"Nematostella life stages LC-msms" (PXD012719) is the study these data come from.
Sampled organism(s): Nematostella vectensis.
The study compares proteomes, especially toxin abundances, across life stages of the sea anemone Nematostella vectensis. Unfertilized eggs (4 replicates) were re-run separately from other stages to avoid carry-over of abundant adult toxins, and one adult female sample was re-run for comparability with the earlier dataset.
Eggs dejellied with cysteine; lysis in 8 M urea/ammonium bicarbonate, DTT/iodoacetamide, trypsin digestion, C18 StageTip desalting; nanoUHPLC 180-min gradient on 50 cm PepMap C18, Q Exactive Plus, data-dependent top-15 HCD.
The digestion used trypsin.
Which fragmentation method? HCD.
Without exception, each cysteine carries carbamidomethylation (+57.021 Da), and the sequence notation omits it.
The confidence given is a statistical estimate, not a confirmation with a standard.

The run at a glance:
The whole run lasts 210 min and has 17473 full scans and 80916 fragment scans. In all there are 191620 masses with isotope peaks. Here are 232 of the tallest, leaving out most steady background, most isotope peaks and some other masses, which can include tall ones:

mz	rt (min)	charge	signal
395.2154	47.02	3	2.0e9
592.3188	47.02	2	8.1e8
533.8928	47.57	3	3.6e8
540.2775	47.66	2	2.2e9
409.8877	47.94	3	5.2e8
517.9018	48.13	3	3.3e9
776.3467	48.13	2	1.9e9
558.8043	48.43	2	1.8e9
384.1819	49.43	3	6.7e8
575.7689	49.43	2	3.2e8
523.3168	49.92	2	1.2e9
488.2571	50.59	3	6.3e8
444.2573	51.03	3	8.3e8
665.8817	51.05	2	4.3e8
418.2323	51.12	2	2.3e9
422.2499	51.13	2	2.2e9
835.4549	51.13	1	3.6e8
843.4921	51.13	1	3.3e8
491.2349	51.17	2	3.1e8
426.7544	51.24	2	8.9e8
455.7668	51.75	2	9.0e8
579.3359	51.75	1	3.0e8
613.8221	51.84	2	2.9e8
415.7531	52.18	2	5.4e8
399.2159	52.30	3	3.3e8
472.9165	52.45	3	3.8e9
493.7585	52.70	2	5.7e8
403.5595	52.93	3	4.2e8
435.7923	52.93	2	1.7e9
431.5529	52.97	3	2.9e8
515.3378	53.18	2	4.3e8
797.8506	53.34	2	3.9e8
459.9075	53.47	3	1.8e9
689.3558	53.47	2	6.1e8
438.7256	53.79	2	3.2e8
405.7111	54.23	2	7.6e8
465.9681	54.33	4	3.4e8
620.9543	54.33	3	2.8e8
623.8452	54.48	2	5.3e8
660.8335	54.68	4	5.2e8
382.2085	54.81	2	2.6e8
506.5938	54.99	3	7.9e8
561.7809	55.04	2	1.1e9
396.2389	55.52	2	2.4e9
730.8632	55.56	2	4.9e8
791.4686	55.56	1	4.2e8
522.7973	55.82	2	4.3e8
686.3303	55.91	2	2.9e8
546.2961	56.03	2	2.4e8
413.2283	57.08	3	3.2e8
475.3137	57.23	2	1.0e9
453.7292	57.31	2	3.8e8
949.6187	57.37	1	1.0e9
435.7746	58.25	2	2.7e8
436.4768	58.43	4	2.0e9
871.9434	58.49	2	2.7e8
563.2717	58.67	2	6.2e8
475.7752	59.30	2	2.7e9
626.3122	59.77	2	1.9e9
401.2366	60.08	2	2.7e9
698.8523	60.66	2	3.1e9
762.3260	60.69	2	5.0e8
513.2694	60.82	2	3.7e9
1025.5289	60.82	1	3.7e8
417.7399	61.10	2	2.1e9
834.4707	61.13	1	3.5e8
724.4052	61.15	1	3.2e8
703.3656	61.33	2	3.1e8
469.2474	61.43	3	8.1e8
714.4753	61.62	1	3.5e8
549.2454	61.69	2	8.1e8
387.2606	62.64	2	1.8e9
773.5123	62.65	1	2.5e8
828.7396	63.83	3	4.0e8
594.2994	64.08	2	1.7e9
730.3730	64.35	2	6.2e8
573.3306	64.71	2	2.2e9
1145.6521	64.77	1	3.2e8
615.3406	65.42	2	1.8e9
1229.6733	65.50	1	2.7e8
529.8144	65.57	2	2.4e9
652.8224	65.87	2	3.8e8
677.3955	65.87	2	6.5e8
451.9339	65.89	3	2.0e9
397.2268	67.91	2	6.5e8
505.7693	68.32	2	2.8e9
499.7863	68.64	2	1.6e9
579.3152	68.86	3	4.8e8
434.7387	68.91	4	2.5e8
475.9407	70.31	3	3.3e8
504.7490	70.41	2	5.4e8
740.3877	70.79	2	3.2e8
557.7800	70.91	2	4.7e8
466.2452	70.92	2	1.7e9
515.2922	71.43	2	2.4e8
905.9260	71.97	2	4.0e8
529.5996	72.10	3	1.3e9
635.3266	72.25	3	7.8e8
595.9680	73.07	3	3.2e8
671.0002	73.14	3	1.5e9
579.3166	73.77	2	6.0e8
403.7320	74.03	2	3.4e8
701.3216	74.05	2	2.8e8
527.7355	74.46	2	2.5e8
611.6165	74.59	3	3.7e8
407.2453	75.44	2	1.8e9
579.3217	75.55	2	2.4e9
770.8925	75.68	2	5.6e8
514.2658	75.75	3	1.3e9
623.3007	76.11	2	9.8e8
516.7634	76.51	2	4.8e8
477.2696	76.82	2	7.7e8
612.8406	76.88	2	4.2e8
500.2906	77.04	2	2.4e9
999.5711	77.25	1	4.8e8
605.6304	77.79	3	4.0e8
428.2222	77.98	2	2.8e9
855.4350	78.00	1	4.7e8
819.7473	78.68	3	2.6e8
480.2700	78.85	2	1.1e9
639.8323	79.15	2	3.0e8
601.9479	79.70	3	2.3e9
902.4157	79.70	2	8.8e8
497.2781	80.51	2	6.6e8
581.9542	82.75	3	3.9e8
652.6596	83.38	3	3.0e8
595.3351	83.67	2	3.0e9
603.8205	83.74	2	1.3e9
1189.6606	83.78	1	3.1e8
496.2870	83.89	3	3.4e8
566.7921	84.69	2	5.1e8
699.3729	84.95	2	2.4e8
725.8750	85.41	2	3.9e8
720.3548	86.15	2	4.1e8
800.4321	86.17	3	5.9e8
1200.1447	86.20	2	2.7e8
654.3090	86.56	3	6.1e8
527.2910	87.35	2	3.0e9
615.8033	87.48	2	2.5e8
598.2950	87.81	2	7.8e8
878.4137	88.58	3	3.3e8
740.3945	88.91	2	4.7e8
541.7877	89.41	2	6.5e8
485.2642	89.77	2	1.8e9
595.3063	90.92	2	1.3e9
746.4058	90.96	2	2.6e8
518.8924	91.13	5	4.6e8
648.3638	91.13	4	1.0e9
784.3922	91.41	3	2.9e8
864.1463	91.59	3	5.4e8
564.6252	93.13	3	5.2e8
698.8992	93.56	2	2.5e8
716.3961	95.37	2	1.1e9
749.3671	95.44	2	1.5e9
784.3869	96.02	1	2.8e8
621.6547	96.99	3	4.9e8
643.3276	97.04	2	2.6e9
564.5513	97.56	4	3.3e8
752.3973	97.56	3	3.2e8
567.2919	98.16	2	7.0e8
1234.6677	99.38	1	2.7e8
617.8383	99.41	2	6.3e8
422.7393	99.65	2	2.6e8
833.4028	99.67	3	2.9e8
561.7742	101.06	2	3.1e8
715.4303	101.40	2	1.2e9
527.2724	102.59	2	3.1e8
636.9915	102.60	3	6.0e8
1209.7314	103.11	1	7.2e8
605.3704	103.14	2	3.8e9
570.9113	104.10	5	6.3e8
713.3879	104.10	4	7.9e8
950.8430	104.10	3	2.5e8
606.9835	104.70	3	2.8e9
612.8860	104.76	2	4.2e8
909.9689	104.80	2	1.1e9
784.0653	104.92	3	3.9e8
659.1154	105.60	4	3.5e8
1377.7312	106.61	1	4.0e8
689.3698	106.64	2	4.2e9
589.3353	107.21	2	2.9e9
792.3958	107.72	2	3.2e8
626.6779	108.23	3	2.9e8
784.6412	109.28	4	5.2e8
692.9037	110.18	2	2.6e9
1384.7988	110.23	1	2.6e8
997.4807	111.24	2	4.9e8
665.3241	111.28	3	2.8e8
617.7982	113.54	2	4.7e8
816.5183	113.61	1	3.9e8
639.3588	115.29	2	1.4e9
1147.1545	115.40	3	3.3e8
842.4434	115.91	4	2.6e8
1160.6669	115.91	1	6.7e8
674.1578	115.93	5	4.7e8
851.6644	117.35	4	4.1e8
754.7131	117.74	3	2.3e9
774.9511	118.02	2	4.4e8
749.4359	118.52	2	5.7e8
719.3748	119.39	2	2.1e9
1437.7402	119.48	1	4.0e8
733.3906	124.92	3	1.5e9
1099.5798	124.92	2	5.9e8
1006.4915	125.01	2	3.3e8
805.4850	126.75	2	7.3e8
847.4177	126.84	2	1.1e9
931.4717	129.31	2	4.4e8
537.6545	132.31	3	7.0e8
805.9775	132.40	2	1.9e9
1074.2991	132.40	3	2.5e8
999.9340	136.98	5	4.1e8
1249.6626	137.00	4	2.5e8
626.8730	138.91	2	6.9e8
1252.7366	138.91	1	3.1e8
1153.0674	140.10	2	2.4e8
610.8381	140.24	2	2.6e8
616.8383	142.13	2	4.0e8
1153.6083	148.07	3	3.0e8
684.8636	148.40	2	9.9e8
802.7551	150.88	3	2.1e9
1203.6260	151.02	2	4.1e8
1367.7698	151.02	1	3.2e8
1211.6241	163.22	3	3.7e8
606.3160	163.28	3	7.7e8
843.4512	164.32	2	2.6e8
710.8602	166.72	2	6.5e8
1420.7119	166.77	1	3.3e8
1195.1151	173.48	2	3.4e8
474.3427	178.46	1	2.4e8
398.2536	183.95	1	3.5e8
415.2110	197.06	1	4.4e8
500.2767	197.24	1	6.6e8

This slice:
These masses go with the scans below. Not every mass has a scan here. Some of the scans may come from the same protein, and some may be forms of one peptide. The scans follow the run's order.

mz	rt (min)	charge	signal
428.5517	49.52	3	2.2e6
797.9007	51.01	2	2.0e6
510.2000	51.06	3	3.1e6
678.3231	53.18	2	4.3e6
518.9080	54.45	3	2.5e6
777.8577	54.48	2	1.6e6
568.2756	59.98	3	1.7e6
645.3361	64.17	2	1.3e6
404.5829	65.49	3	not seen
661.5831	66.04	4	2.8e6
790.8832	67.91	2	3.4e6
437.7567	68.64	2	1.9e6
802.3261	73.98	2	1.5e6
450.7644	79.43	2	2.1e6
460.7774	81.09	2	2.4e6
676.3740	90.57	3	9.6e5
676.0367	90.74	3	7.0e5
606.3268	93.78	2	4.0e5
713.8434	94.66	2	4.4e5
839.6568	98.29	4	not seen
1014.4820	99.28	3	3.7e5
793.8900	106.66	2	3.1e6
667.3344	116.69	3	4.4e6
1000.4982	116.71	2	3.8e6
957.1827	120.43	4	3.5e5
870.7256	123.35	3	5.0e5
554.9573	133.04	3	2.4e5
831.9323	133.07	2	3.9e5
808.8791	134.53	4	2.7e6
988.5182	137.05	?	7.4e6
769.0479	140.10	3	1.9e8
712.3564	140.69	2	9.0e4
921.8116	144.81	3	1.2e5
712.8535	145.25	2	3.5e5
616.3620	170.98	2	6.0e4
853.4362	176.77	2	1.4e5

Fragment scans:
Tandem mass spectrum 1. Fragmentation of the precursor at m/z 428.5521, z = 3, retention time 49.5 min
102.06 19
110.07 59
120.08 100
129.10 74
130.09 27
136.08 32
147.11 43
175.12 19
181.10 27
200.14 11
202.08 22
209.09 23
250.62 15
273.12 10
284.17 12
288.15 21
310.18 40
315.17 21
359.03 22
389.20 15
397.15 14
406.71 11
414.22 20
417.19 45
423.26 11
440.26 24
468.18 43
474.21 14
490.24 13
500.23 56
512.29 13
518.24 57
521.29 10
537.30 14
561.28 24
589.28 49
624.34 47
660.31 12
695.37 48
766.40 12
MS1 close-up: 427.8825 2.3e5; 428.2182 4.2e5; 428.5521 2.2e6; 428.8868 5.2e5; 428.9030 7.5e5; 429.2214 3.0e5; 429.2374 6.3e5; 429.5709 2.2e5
Proposed peptide: RMETAASNLYK
Match probability: 99%
Source protein: Pyruvate dehydrogenase E1 component subunit alpha (NEMVEDRAFT_v1g233533, A7SRY1)
Annotated peaks: 102.06: imm. E | 129.10: y1-H2O | 130.09: y1-NH3 | 136.08: imm. Y | 147.11: y1 | 202.08: internal-SN | 250.62: b4-H2O²⁺ | 273.12: internal-ASN | 288.15: b2 | 310.18: y2 | 315.17: internal-SNL | 389.20: a3 | 417.19: b3 | 423.26: y3 | 490.24: y9-NH3²⁺ | 500.23: b4-H2O | 518.24: b4 | 537.30: y4 | 561.28: a5 | 589.28: b5 | 624.34: y5 | 660.31: b6 | 695.37: y6

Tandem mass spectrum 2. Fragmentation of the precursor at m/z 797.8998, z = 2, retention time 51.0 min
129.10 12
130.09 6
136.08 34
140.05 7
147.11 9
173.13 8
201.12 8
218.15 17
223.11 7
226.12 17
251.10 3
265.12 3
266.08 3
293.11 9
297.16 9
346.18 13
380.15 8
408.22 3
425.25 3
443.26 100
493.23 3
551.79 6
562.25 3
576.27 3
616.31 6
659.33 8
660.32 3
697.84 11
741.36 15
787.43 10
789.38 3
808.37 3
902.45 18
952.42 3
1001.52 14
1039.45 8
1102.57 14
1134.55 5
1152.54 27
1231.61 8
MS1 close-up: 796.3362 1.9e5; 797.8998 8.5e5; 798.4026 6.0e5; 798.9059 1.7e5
Proposed peptide: ISYETVDKTDPQAK
Match probability: 99%
Source protein: Septin-type G domain-containing protein (NEMVEDRAFT_v1g240575, A7RTI7)
Annotated peaks: 129.10: y1-H2O | 130.09: y1-NH3 | 136.08: imm. Y | 147.11: y1 | 173.13: a2 | 201.12: b2 | 218.15: y2 | 223.11: internal-SY-CO | 226.12: internal-PQ | 251.10: internal-SY | 265.12: internal-YE-CO | 293.11: internal-YE | 297.16: internal-PQA | 346.18: b3-H2O | 380.15: internal-SYE | 425.25: y4-H2O | 443.26: y4 | 493.23: b4 | 551.79: y10²⁺ | 576.27: b5-H2O | 616.31: y11²⁺ | 659.33: y6 | 697.84: y12²⁺ | 741.36: y13²⁺ | 787.43: y7 | 808.37: b7 | 902.45: y8 | 1001.52: y9 | 1102.57: y10 | 1152.54: b10 | 1231.61: y11

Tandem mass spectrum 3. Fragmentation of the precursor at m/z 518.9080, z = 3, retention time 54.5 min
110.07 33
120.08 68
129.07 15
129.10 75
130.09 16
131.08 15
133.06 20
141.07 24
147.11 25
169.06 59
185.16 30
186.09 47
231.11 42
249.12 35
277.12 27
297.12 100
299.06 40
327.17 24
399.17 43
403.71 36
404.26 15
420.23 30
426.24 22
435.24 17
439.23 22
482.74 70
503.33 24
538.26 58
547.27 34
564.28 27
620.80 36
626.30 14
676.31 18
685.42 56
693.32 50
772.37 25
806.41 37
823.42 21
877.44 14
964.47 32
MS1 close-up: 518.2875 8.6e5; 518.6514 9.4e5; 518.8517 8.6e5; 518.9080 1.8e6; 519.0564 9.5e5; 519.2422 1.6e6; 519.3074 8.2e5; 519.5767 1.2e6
Proposed peptide: EGQFESALEECKK
Match probability: 99%
Source protein: HSac2 domain-containing protein (NEMVEDRAFT_v1g127574, A7SQI5)
Annotated peaks: 120.08: imm. F | 129.10: y1-H2O | 130.09: y1-NH3 | 147.11: y1 | 169.06: b2-H2O | 186.09: internal-GQ | 249.12: internal-FE-CO | 277.12: internal-FE | 297.12: b3-H2O | 403.71: y6²⁺ | 435.24: y3 | 439.23: y7²⁺ | 482.74: y8²⁺ | 538.26: y9-H2O²⁺ | 547.27: y9²⁺ | 564.28: y4 | 620.80: y10²⁺ | 676.31: y11-NH3²⁺ | 693.32: y5 | 806.41: y6 | 877.44: y7 | 964.47: y8

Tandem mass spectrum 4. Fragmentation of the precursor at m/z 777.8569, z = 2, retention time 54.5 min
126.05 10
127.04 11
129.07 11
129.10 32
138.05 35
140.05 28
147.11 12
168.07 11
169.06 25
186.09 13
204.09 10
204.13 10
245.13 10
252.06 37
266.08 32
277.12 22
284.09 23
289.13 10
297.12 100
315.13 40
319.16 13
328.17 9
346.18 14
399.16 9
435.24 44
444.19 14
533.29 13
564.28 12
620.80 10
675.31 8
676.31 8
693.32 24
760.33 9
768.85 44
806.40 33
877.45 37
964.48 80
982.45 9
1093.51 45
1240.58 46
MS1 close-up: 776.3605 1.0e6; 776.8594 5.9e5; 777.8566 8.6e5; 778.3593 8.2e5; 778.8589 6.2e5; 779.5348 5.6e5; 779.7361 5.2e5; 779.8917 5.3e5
The same neutral mass as scan 3, in a different charge state and at about the same time. Shared peaks include that scan's y1, y3, y4, y5, y6, y7, y8 and y10²⁺.
Proposed peptide: EGQFESALEECKK
Match probability: 99%
Source protein: HSac2 domain-containing protein (NEMVEDRAFT_v1g127574, A7SQI5)
Annotated peaks: 129.10: y1-H2O | 147.11: y1 | 169.06: b2-H2O | 186.09: internal-GQ | 277.12: internal-FE | 289.13: internal-CK | 297.12: b3-H2O | 315.13: b3 | 435.24: y3 | 444.19: b4-H2O | 564.28: y4 | 620.80: y10²⁺ | 675.31: y5-H2O | 676.31: y5-NH3 | 693.32: y5 | 768.85: p-H2O²⁺ | 806.40: y6 | 877.45: y7 | 964.48: y8 | 1093.51: y9 | 1240.58: y10

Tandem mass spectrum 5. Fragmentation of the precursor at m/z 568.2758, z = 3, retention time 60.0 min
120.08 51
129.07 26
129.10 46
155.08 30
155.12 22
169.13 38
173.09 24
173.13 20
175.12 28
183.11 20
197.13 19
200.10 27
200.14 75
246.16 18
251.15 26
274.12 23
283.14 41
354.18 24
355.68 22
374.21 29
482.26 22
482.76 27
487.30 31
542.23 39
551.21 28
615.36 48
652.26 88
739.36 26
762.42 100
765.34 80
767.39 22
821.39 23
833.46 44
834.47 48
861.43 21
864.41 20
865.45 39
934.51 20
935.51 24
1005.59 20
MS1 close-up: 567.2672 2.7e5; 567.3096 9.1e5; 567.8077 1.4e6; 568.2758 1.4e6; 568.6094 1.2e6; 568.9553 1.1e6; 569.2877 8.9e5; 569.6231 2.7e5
Proposed peptide: FEGHAPVTVITCEDK
Match probability: 90%
Source protein: Septin-type G domain-containing protein (NEMVEDRAFT_v1g240575, A7RTI7)
Annotated peaks: 120.08: imm. F | 129.10: y1-H2O | 542.23: b5 | 551.21: y4 | 652.26: y5 | 765.34: y6 | 821.39: b8-H2O | 864.41: y7

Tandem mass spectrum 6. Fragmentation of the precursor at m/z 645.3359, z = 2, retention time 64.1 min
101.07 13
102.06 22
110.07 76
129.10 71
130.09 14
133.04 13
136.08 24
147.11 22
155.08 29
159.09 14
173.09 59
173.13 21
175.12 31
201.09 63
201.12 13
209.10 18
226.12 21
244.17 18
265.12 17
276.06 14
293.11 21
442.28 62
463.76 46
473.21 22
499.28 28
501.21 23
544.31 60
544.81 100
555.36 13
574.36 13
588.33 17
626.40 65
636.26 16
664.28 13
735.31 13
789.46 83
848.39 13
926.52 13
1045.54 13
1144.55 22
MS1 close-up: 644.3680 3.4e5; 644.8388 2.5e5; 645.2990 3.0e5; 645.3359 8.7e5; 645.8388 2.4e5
Proposed peptide: YEAHYAIPIGR
Match probability: 99%
Source protein: 40S ribosomal protein S8 (NEMVEDRAFT_v1g195152, A7T0C1)
Annotated peaks: 102.06: imm. E | 110.07: imm. H | 136.08: imm. Y | 173.09: internal-EA-CO | 175.12: y1 | 201.09: internal-EA | 209.10: internal-AH | 265.12: a2 | 293.11: b2 | 442.28: y4 | 463.76: y8²⁺ | 473.21: a4 | 499.28: y9²⁺ | 501.21: b4 | 555.36: y5 | 626.40: y6 | 664.28: b5 | 735.31: b6 | 789.46: y7 | 848.39: b7 | 926.52: y8

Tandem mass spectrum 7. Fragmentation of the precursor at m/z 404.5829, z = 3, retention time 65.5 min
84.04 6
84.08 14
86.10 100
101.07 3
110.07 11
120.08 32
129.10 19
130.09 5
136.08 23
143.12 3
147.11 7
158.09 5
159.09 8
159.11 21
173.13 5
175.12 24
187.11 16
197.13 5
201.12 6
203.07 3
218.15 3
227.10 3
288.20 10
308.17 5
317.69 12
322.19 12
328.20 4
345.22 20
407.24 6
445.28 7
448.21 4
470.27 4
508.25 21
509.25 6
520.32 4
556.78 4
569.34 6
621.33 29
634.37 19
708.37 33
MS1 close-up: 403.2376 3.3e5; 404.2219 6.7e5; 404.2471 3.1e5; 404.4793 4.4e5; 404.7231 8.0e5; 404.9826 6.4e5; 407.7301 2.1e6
Proposed peptide: VHAVIFVVQAK with an M+1 precursor
Match probability: 95%
Source protein: Septin-type G domain-containing protein (NEMVEDRAFT_v1g240575, A7RTI7)
Annotated peaks: 84.04: imm. Q-NH3 | 84.08: imm. K-NH3 | 86.10: imm. L/I | 101.07: imm. Q | 110.07: imm. H | 120.08: imm. F | 129.10: y1-H2O | 130.09: y1-NH3 | 147.11: y1 | 201.12: y2-NH3 | 218.15: y2 | 308.17: b3 | 328.20: y3-H2O | 407.24: b4 | 445.28: y4 | 520.32: b5

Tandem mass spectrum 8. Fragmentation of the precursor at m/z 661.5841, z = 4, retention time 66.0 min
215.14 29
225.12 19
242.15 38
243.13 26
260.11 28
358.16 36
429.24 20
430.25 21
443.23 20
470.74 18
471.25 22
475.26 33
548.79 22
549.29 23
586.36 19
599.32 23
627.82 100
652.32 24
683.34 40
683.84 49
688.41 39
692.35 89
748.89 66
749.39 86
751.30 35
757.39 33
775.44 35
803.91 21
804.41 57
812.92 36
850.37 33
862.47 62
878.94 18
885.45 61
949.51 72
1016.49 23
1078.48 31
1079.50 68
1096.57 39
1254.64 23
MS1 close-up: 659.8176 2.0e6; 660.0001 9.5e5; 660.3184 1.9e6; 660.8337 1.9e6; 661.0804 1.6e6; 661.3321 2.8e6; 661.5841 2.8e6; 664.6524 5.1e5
Proposed peptide: unidentified

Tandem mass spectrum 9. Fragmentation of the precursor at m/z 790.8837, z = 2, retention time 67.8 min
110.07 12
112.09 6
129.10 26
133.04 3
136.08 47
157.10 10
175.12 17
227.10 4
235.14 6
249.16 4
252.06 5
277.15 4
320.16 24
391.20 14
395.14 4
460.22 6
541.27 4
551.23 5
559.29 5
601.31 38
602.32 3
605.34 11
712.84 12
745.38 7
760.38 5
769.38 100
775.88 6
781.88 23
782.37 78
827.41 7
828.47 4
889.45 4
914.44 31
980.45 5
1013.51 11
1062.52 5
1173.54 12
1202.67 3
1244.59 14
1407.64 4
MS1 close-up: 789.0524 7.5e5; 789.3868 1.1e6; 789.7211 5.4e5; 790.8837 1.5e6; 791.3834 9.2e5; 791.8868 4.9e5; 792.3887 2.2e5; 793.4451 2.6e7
Proposed peptide: (carb)-LYACVSSRPGQSGR
Match probability: 40%
Source protein: 40S ribosomal protein S8 (NEMVEDRAFT_v1g195152, A7T0C1), if the peptide is right
Annotated peaks: 112.09: imm. R-NH3 | 129.10: a1 | 133.04: imm. C(cam) | 136.08: imm. Y | 157.10: b1 | 175.12: y1 | 320.16: b2 | 391.20: b3 | 395.14: internal-YAC | 551.23: b4 | 601.31: y6 | 712.84: y13²⁺ | 781.88: p-H2O²⁺ | 782.37: p-NH3²⁺ | 827.41: y8-NH3 | 914.44: y9-NH3 | 980.45: b8 | 1013.51: y10-NH3 | 1173.54: y11-NH3 | 1244.59: b11-H2O | 1407.64: y13-NH3

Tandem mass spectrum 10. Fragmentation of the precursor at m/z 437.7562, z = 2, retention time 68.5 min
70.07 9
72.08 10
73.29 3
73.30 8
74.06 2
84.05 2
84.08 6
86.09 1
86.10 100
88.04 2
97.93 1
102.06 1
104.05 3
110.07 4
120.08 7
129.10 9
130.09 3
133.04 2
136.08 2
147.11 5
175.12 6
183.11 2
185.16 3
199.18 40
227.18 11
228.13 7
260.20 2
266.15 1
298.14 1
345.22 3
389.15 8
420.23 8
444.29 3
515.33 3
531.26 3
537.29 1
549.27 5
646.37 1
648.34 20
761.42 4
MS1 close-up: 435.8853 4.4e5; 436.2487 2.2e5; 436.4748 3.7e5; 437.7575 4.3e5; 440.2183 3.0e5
Proposed peptide: LLVECLK
Match probability: 98%
Source protein: Proteasome subunit beta (NEMVEDRAFT_v1g167347, A7S7D6)
Annotated peaks: 72.08: imm. V | 84.05: imm. E-H2O | 84.08: imm. K-NH3 | 86.10: imm. L/I | 102.06: imm. E | 129.10: y1-H2O | 130.09: y1-NH3 | 133.04: imm. C(cam) | 147.11: y1 | 199.18: a2 | 227.18: b2 | 260.20: y2 | 389.15: internal-VEC | 420.23: y3 | 531.26: y4-H2O | 549.27: y4 | 648.34: y5 | 761.42: y6

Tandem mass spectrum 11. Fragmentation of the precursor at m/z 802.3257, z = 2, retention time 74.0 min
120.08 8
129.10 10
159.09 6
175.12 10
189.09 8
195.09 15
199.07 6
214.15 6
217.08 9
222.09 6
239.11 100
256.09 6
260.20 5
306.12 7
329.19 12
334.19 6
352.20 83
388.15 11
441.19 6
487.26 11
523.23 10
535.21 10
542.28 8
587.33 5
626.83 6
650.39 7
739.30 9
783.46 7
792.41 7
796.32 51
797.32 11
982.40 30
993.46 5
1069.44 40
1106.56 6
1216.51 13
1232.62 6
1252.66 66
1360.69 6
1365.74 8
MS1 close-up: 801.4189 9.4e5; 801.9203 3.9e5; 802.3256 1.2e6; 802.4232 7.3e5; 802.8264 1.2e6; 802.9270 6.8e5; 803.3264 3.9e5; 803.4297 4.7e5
Proposed peptide: DTGNFSWGSESCTR
Match probability: 99%
Source protein: 40S ribosomal protein S8 (NEMVEDRAFT_v1g195152, A7T0C1)
Annotated peaks: 120.08: imm. F | 159.09: imm. W | 175.12: y1 | 189.09: a2 | 199.07: b2-H2O | 217.08: b2 | 256.09: b3-H2O | 388.15: b4 | 523.23: y4 | 535.21: b5 | 739.30: y6 | 796.32: y7 | 982.40: y8 | 1069.44: y9 | 1216.51: y10

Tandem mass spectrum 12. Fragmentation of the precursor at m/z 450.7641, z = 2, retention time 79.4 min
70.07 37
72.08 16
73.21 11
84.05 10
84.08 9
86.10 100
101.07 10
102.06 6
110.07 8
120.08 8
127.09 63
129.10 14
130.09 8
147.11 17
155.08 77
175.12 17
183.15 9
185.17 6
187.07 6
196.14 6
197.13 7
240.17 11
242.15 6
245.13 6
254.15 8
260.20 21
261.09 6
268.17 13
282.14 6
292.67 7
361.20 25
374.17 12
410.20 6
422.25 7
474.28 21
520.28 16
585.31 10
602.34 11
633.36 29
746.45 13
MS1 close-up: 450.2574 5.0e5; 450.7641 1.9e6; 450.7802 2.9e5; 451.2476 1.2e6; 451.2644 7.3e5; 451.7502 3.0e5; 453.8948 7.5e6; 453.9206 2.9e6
Proposed peptide: GPILMELK
Match probability: 99%
Source protein: Pyruvate dehydrogenase E1 component subunit alpha (NEMVEDRAFT_v1g233533, A7SRY1)
Annotated peaks: 70.07: imm. P | 84.05: imm. E-H2O | 84.08: imm. K-NH3 | 86.10: imm. L/I | 102.06: imm. E | 127.09: a2 | 129.10: y1-H2O | 130.09: y1-NH3 | 147.11: y1 | 155.08: b2 | 240.17: a3 | 245.13: internal-LM | 260.20: y2 | 261.09: internal-ME | 268.17: b3 | 374.17: internal-LME | 422.25: y7²⁺ | 520.28: y4 | 633.36: y5 | 746.45: y6

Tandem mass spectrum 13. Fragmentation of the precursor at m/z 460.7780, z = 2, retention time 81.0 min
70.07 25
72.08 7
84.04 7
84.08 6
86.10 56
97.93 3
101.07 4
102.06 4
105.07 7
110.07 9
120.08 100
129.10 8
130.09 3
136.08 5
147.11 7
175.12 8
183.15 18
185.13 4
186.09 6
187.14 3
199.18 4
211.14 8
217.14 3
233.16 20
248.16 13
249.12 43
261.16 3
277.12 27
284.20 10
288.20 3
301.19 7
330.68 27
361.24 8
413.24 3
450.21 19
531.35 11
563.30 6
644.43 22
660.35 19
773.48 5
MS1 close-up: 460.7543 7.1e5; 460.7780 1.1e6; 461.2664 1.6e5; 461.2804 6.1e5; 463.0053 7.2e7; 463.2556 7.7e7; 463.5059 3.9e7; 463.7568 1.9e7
Proposed peptide: FEIAVITK
Match probability: 99%
Source protein: Proteasome subunit beta (NEMVEDRAFT_v1g167347, A7S7D6)
Annotated peaks: 72.08: imm. V | 84.04: imm. E-H2O | 84.08: imm. K-NH3 | 86.10: imm. L/I | 102.06: imm. E | 120.08: imm. F | 129.10: y1-H2O | 130.09: y1-NH3 | 147.11: y1 | 185.13: internal-IA | 248.16: y2 | 249.12: a2 | 277.12: b2 | 284.20: internal-IAV | 361.24: y3 | 413.24: internal-EIAV | 531.35: y5 | 644.43: y6 | 773.48: y7

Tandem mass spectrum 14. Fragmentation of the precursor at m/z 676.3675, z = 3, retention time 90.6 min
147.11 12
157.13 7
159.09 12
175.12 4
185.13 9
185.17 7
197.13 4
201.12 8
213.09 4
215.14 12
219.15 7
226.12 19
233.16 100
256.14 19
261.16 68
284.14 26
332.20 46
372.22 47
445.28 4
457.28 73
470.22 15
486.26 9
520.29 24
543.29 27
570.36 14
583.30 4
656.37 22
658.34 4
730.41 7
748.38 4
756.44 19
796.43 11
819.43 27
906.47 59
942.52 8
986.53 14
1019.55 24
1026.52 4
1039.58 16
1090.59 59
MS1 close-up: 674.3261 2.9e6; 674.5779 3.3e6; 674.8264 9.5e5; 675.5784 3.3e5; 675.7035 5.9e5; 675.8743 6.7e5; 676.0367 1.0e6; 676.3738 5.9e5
Proposed peptide: SKVTQSVQGAPWWIPVNK with an M+2 precursor
Match probability: 90%
Source protein: Sulfatase-modifying factor enzyme-like domain-containing protein (NEMVEDRAFT_v1g203787, A7RXX9)
Annotated peaks: 147.11: y1 | 159.09: imm. W | 226.12: internal-GAP | 261.16: y2 | 457.28: y4 | 470.22: internal-PWW | 520.29: y8²⁺ | 570.36: y5 | 583.30: internal-PWWI | 730.41: b7 | 756.44: y6 | 942.52: y7 | 986.53: b10 | 1039.58: y8

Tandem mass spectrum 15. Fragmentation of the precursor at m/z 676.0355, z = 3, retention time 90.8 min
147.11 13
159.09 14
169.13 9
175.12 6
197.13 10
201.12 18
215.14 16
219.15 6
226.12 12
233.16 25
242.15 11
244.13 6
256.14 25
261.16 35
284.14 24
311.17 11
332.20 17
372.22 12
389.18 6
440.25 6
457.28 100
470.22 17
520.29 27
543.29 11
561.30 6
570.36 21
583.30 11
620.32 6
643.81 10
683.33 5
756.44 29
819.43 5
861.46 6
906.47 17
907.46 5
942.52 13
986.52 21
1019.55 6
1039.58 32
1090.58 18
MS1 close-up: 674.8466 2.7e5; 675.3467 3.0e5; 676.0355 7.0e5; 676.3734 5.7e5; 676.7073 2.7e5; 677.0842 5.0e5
Proposed peptide: SKVTQSVQGAPWWIPVNK with an M+1 precursor
Match probability: 90%
Source protein: Sulfatase-modifying factor enzyme-like domain-containing protein (NEMVEDRAFT_v1g203787, A7RXX9)
Annotated peaks: 147.11: y1 | 159.09: imm. W | 169.13: internal-PV-CO | 197.13: internal-PV | 201.12: internal-VT | 226.12: internal-GAP | 244.13: y2-NH3 | 256.14: internal-PW-CO | 261.16: y2 | 284.14: internal-PW | 311.17: internal-PVN | 440.25: y4-NH3 | 457.28: y4 | 470.22: internal-PWW | 520.29: y8²⁺ | 570.36: y5 | 583.30: internal-PWWI | 756.44: y6 | 942.52: y7 | 986.52: b10 | 1039.58: y8

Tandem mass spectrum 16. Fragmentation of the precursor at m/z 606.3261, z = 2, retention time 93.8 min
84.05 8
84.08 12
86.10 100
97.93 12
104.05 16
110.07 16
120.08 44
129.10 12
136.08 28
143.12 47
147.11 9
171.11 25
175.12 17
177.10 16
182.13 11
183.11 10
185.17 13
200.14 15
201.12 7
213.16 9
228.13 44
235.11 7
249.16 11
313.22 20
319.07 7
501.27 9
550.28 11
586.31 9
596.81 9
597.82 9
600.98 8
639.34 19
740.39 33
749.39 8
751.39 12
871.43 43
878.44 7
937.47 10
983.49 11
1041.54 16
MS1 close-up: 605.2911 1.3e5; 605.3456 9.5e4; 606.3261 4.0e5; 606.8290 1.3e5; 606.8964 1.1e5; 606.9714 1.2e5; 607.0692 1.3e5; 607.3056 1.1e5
Proposed peptide: GLGLMTSYITR
Match probability: 99%
Source protein: TATA-binding protein-associated factor 172 (NEMVEDRAFT_v1g169525, A7SE43)
Annotated peaks: 86.10: imm. L/I | 104.05: imm. M | 136.08: imm. Y | 143.12: a2 | 171.11: b2 | 175.12: y1 | 200.14: a3 | 228.13: b3 | 597.82: p-NH3²⁺ | 639.34: y5 | 740.39: y6 | 871.43: y7 | 1041.54: y9

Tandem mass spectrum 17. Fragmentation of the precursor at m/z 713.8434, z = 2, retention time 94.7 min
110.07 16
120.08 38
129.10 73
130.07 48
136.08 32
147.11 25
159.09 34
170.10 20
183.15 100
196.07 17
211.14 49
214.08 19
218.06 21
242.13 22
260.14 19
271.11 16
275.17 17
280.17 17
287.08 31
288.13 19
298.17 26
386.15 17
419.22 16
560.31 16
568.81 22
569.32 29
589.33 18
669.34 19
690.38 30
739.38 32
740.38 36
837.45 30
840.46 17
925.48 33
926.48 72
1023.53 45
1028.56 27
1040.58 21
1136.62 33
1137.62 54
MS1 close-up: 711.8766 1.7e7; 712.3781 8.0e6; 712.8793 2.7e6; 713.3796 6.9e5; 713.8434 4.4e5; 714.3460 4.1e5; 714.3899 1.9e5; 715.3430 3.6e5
Proposed peptide: GCSVWFTGLSGAGK
Match probability: 99%
Source protein: Uncharacterized protein (NEMVEDRAFT_v1g231946, A7RKZ0)
Annotated peaks: 120.08: imm. F | 129.10: y1-H2O | 147.11: y1 | 159.09: imm. W | 218.06: b2 | 275.17: y3 | 287.08: b3-H2O | 386.15: b4-H2O | 419.22: y5 | 589.33: y7 | 690.38: y8 | 837.45: y9 | 1023.53: y10

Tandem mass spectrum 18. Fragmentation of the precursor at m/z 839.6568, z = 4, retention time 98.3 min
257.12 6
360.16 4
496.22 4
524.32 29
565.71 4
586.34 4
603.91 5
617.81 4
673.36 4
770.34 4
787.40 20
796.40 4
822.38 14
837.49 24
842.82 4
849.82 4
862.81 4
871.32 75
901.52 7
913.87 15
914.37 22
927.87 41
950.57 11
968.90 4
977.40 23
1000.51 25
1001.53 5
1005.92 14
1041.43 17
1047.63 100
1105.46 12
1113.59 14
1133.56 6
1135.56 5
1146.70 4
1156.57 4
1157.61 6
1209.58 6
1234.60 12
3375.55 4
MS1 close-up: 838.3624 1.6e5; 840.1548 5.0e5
Proposed peptide: unknown

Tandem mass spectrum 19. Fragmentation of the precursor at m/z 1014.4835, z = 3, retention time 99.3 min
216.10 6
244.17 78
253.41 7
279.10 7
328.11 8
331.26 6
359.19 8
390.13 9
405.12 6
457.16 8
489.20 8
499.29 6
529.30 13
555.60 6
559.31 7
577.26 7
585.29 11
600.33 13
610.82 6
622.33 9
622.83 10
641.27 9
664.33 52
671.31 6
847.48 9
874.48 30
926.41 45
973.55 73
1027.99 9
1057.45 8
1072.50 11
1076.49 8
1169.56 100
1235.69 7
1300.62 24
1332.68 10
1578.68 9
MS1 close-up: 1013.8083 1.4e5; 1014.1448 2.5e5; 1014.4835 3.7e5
Proposed peptide: VLQHGEPLVGSSGAEYDMPDDELAGLDPK with an M+2 precursor
Match probability: 90%
Source protein: TATA-binding protein-associated factor 172 (NEMVEDRAFT_v1g169525, A7SE43)
Annotated peaks: 216.10: internal-SGA | 244.17: y2 | 279.10: internal-YD | 328.11: internal-PDD | 359.19: y3 | 457.16: internal-PDDE | 529.30: y5 | 559.31: b11²⁺ | 585.29: y11²⁺ | 600.33: y6 | 622.33: b13-H2O²⁺ | 622.83: b13-NH3²⁺ | 641.27: internal-PDDELA | 664.33: b6 | 874.48: b8 | 973.55: b9 | 1072.50: y10 | 1169.56: y11 | 1300.62: y12 | 1332.68: b14 | 1578.68: y14

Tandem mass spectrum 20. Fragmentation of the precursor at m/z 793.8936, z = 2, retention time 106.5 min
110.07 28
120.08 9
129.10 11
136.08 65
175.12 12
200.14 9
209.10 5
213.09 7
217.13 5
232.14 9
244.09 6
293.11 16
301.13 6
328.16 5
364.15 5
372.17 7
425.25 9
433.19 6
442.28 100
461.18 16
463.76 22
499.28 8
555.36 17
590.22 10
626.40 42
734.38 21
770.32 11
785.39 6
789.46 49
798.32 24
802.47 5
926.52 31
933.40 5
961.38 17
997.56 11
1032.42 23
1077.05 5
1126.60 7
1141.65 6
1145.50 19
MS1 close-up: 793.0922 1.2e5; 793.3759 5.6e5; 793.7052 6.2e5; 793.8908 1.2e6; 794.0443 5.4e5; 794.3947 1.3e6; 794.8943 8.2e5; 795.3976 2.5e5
Compared with scan 6, the neutral mass is about 297.12 Da heavier. Shared peaks include that scan's y1, y4, y5, y6, y7, y8, y8²⁺ and y9²⁺. Moved by the same mass: that scan's b2 to 590.22 (b4 here), b4 to 798.32 (b6 here), b5 to 961.38 (b7 here), b6 to 1032.42 (b8 here), b7 to 1145.50 (b9 here).
Proposed peptide: (pyro)-QWYEAHYAIPIGR
Match probability: 99%
Source protein: 40S ribosomal protein S8 (NEMVEDRAFT_v1g195152, A7T0C1)
Annotated peaks: 110.07: imm. H | 136.08: imm. Y | 175.12: y1 | 209.10: internal-AH | 232.14: y2 | 293.11: internal-YE | 301.13: internal-HY | 364.15: internal-YEA | 372.17: internal-AHY | 425.25: y4-NH3 | 433.19: a3 | 442.28: y4 | 461.18: b3 | 463.76: y8²⁺ | 499.28: y9²⁺ | 555.36: y5 | 590.22: b4 | 626.40: y6 | 770.32: a6 | 789.46: y7 | 798.32: b6 | 926.52: y8 | 961.38: b7 | 997.56: y9 | 1032.42: b8 | 1126.60: y10 | 1145.50: b9

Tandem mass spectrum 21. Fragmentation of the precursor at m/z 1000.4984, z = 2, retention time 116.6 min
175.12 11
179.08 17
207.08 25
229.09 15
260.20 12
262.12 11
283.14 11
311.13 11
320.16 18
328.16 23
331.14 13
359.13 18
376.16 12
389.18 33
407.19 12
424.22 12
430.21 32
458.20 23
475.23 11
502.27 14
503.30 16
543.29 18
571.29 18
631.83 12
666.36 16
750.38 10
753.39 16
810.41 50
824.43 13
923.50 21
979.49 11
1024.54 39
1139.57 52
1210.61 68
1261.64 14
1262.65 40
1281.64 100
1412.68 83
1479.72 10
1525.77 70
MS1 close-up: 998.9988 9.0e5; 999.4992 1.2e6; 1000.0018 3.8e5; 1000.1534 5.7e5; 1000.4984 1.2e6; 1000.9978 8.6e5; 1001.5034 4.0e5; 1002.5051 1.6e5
Proposed peptide: FNGGVLMAADTLGSYGSLAR
Match probability: 99%
Source protein: Proteasome subunit beta (NEMVEDRAFT_v1g167347, A7S7D6)
Annotated peaks: 175.12: y1 | 229.09: internal-NGG | 262.12: b2 | 328.16: internal-NGGV | 359.13: b4-NH3 | 376.16: b4 | 458.20: b5-NH3 | 475.23: b5 | 503.30: y5 | 571.29: b6-NH3 | 666.36: y6 | 753.39: y7 | 810.41: y8 | 923.50: y9 | 1024.54: y10 | 1139.57: y11 | 1210.61: y12 | 1281.64: y13 | 1412.68: y14 | 1525.77: y15

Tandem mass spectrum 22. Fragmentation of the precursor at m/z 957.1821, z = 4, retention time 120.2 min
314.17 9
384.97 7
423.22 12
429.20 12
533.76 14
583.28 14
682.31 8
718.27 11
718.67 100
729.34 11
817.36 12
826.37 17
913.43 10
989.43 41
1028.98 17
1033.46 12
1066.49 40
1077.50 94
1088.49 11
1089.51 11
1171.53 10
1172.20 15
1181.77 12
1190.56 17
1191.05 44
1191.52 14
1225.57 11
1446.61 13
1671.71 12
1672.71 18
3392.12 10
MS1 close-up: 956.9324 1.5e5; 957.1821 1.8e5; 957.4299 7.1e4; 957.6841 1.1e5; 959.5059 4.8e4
Proposed peptide: AEIDEAVECAKN(deam)DPEPPLDDLFMHVYSGGTYADR
Match probability: 55%
Other contenders: AEIDEAVECAKNDPEPPLDDLFMHVYSGGTYADR with an M+1 precursor, probability 35%
The extra dalton could be deamidation or an isotope peak.
Source protein: Pyruvate dehydrogenase E1 component subunit alpha (NEMVEDRAFT_v1g233533, A7SRY1)
Annotated peaks (best match): 314.17: b3 | 423.22: internal-PPLD | 429.20: b4 | 682.31: y6 | 718.67: y19³⁺ | 826.37: y8 | 913.43: y24³⁺ | 989.43: y9 | 1028.98: y18²⁺ | 1033.46: y27³⁺ | 1066.49: y28³⁺ | 1077.50: y19²⁺ | 1088.49: y10 | 1171.53: y31³⁺ | 1190.56: y21²⁺ | 1225.57: y11 | 1446.61: b13 | 1672.71: b15

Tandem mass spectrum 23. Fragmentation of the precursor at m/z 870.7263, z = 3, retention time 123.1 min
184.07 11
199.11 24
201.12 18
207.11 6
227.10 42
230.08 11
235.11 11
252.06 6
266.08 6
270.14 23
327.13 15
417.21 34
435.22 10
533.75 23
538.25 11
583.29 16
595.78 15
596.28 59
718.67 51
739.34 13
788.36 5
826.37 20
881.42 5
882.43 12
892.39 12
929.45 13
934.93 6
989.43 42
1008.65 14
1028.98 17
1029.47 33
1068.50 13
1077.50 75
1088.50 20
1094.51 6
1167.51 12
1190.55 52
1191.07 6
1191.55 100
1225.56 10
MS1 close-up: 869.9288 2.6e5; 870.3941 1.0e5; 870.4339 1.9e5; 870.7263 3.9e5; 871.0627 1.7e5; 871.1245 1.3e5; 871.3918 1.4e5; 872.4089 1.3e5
Proposed peptide: NDPEPPLDDLFMHVYSGGTYADR with an M+1 precursor
Match probability: 90%
Source protein: Pyruvate dehydrogenase E1 component subunit alpha (NEMVEDRAFT_v1g233533, A7SRY1)
Annotated peaks: 230.08: b2 | 327.13: b3 | 538.25: internal-PPLDD | 739.34: y7 | 826.37: y8 | 989.43: y9 | 1028.98: y18²⁺ | 1029.47: y18²⁺ isotope | 1068.50: y19-H2O²⁺ | 1077.50: y19²⁺ | 1088.50: y10 | 1190.55: y21²⁺ | 1225.56: y11

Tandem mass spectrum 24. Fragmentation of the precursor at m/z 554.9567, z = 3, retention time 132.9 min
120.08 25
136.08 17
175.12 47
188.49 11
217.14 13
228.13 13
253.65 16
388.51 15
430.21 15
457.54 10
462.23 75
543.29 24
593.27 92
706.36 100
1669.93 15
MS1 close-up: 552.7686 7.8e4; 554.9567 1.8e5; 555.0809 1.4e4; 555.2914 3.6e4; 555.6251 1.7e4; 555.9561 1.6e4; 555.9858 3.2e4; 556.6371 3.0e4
Proposed peptide: MALNIVDTVLMSAER
Match probability: 90%
Source protein: Septin-type G domain-containing protein (NEMVEDRAFT_v1g240575, A7RTI7)
Annotated peaks: 175.12: y1 | 228.13: internal-LN | 430.21: b4 | 462.23: y4 | 543.29: b5 | 593.27: y5 | 706.36: y6

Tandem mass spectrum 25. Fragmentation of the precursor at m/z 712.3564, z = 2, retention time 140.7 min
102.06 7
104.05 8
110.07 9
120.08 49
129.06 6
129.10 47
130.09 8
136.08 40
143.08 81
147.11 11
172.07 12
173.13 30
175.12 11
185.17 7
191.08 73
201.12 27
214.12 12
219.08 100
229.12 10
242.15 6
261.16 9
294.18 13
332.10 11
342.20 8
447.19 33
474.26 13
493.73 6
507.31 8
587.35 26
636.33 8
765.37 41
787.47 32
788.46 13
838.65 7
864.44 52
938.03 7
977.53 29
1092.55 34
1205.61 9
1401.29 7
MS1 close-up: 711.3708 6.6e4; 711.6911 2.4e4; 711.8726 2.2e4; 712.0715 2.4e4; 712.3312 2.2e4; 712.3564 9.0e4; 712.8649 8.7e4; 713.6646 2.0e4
Proposed peptide: SMLDIVENDLFK
Match probability: 90%
Source protein: TATA-binding protein-associated factor 172 (NEMVEDRAFT_v1g169525, A7SE43)
Annotated peaks: 102.06: imm. E | 104.05: imm. M | 120.08: imm. F | 129.10: y1-H2O | 130.09: y1-NH3 | 147.11: y1 | 191.08: a2 | 201.12: internal-LD-CO | 219.08: b2 | 229.12: internal-LD | 261.16: internal-LF | 294.18: y2 | 342.20: internal-LDI | 447.19: b4 | 636.33: y5 | 765.37: y6 | 864.44: y7 | 977.53: y8 | 1092.55: y9

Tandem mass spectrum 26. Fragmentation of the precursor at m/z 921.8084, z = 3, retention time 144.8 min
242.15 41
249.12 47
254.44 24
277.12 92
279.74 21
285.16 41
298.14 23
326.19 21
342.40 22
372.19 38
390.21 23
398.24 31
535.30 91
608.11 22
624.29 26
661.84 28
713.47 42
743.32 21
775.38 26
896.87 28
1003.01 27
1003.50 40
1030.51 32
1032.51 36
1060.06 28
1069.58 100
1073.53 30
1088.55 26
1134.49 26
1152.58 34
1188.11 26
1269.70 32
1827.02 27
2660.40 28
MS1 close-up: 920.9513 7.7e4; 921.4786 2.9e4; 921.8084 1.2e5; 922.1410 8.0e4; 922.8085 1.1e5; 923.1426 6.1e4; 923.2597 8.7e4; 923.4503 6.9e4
Proposed peptide: AFADSNSCAPLIFVLSPGSDPTAALLK with an M+1 precursor
Match probability: 60%
Source protein: Dynein axonemal heavy chain 7 (NEMVEDRAFT_v1g161999, A7RRR2), if the peptide is right
Annotated peaks: 535.30: y11²⁺ | 713.47: y7 | 1069.58: y11 | 1134.49: b11 | 1269.70: y13

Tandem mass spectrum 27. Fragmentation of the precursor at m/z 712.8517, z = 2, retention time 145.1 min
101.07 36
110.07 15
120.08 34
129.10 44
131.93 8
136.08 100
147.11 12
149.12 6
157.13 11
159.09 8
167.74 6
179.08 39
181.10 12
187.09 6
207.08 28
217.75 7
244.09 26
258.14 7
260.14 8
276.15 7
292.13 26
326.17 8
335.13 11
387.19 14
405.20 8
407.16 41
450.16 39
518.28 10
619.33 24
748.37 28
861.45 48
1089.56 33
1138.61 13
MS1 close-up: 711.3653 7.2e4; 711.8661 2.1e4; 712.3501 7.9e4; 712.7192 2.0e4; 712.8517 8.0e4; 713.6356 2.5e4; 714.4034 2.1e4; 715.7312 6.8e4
Proposed peptide: no reliable match

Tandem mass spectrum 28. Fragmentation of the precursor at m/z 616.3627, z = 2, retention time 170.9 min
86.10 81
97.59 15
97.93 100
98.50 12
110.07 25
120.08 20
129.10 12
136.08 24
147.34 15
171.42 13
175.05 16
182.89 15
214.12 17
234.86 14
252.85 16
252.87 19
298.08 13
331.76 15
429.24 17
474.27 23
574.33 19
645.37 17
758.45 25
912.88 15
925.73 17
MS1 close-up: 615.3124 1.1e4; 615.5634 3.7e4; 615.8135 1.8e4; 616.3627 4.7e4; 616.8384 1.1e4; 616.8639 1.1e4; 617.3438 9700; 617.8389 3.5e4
Proposed peptide: no peptide assigned

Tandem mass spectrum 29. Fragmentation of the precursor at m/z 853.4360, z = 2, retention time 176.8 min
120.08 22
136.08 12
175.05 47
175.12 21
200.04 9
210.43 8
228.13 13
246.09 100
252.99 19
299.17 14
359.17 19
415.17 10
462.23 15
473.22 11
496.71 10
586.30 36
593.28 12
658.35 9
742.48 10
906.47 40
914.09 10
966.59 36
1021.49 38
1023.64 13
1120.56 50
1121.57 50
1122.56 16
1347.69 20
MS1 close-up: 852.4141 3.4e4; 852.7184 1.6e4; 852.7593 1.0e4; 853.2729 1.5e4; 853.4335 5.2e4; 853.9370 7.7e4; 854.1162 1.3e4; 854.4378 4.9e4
Relative to scan 24, this peptide measures about 43.01 Da heavier. The peaks in common include scan 24's y1 and y4. Shifted by that mass: scan 24's b4 to 473.22, b5 to 586.30.
Proposed peptide: (carb)-MALNIVDTVLMSAER
Match probability: 90%
Source protein: Septin-type G domain-containing protein (NEMVEDRAFT_v1g240575, A7RTI7)
Annotated peaks: 175.05: b1 | 175.12: y1 | 228.13: internal-LN | 246.09: b2 | 299.17: internal-ALN | 359.17: b3 | 462.23: y4 | 473.22: b4 | 586.30: b5 | 906.47: y8 | 1021.49: y9 | 1120.56: y10 | 1121.57: y10 isotope | 1347.69: y12

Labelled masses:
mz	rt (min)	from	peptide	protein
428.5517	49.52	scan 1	RMETAASNLYK	Pyruvate dehydrogenase E1 component subunit alpha (A7SRY1)
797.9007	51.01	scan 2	ISYETVDKTDPQAK	Septin-type G domain-containing protein (A7RTI7)
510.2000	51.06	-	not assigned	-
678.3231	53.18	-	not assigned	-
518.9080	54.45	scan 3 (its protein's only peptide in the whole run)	EGQFESALEECKK	HSac2 domain-containing protein (A7SQI5) (rests on one peptide)
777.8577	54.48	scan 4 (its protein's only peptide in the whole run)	EGQFESALEECKK	HSac2 domain-containing protein (A7SQI5) (rests on one peptide)
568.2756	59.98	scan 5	FEGHAPVTVITCEDK	Septin-type G domain-containing protein (A7RTI7)
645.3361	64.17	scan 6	YEAHYAIPIGR	40S ribosomal protein S8 (A7T0C1)
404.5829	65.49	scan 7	VHAVIFVVQAK with an M+1 precursor	Septin-type G domain-containing protein (A7RTI7)
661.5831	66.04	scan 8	not assigned	-
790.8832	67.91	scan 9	(carb)-LYACVSSRPGQSGR (only a guess)	40S ribosomal protein S8 (A7T0C1), if the peptide is right
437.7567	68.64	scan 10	LLVECLK	Proteasome subunit beta (A7S7D6)
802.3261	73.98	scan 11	DTGNFSWGSESCTR	40S ribosomal protein S8 (A7T0C1)
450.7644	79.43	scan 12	GPILMELK	Pyruvate dehydrogenase E1 component subunit alpha (A7SRY1)
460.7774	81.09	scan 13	FEIAVITK	Proteasome subunit beta (A7S7D6)
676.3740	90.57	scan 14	SKVTQSVQGAPWWIPVNK with an M+2 precursor	Sulfatase-modifying factor enzyme-like domain-containing protein (A7RXX9)
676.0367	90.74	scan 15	SKVTQSVQGAPWWIPVNK with an M+1 precursor	Sulfatase-modifying factor enzyme-like domain-containing protein (A7RXX9)
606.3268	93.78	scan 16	GLGLMTSYITR	TATA-binding protein-associated factor 172 (A7SE43)
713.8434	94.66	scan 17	GCSVWFTGLSGAGK	Uncharacterized protein (A7RKZ0)
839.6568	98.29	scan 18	not assigned	-
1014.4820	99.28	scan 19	VLQHGEPLVGSSGAEYDMPDDELAGLDPK with an M+2 precursor	TATA-binding protein-associated factor 172 (A7SE43)
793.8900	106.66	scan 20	(pyro)-QWYEAHYAIPIGR	40S ribosomal protein S8 (A7T0C1)
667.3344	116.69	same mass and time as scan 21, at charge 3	FNGGVLMAADTLGSYGSLAR	Proteasome subunit beta (A7S7D6)
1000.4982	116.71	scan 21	FNGGVLMAADTLGSYGSLAR	Proteasome subunit beta (A7S7D6)
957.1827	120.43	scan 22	AEIDEAVECAKN(deam)DPEPPLDDLFMHVYSGGTYADR (uncertain)	Pyruvate dehydrogenase E1 component subunit alpha (A7SRY1)
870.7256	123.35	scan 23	NDPEPPLDDLFMHVYSGGTYADR with an M+1 precursor	Pyruvate dehydrogenase E1 component subunit alpha (A7SRY1)
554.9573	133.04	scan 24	MALNIVDTVLMSAER	Septin-type G domain-containing protein (A7RTI7)
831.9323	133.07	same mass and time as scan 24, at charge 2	MALNIVDTVLMSAER	Septin-type G domain-containing protein (A7RTI7)
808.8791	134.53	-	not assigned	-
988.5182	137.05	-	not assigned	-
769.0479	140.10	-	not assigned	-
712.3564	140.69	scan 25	SMLDIVENDLFK	TATA-binding protein-associated factor 172 (A7SE43)
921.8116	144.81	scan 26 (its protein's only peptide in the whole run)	AFADSNSCAPLIFVLSPGSDPTAALLK with an M+1 precursor (uncertain)	Dynein axonemal heavy chain 7 (A7RRR2), if the peptide is right (rests on one peptide)
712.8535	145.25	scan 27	not assigned	-
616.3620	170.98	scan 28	not assigned	-
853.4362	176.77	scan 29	(carb)-MALNIVDTVLMSAER	Septin-type G domain-containing protein (A7RTI7)

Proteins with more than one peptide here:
- Scans 1, 12, 22 and 23: 4 peptides of Pyruvate dehydrogenase E1 component subunit alpha (NEMVEDRAFT_v1g233533, A7SRY1). These scans cover residues 76-86, 281-288 and 347-380 of its 394 residues.
- Scans 2, 5, 7, 24 and 29: 4 peptides of Septin-type G domain-containing protein (NEMVEDRAFT_v1g240575, A7RTI7). These scans cover residues 8-21, 243-253, 275-289 and 335-349 of its 439 residues.
- Scans 6, 11 and 20: 3 peptides of 40S ribosomal protein S8 (NEMVEDRAFT_v1g195152, A7T0C1). These scans cover residues 61-74 and 111-123 of its 208 residues. Scan 9 may belong here too.
- Scans 10, 13 and 21: 3 peptides of Proteasome subunit beta (NEMVEDRAFT_v1g167347, A7S7D6). These scans cover residues 59-78, 211-217 and 230-237 of its 262 residues.
- Scans 16, 19 and 25: 3 peptides of TATA-binding protein-associated factor 172 (NEMVEDRAFT_v1g169525, A7SE43). These scans cover residues 122-150, 702-712 and 1675-1686 of its 1872 residues.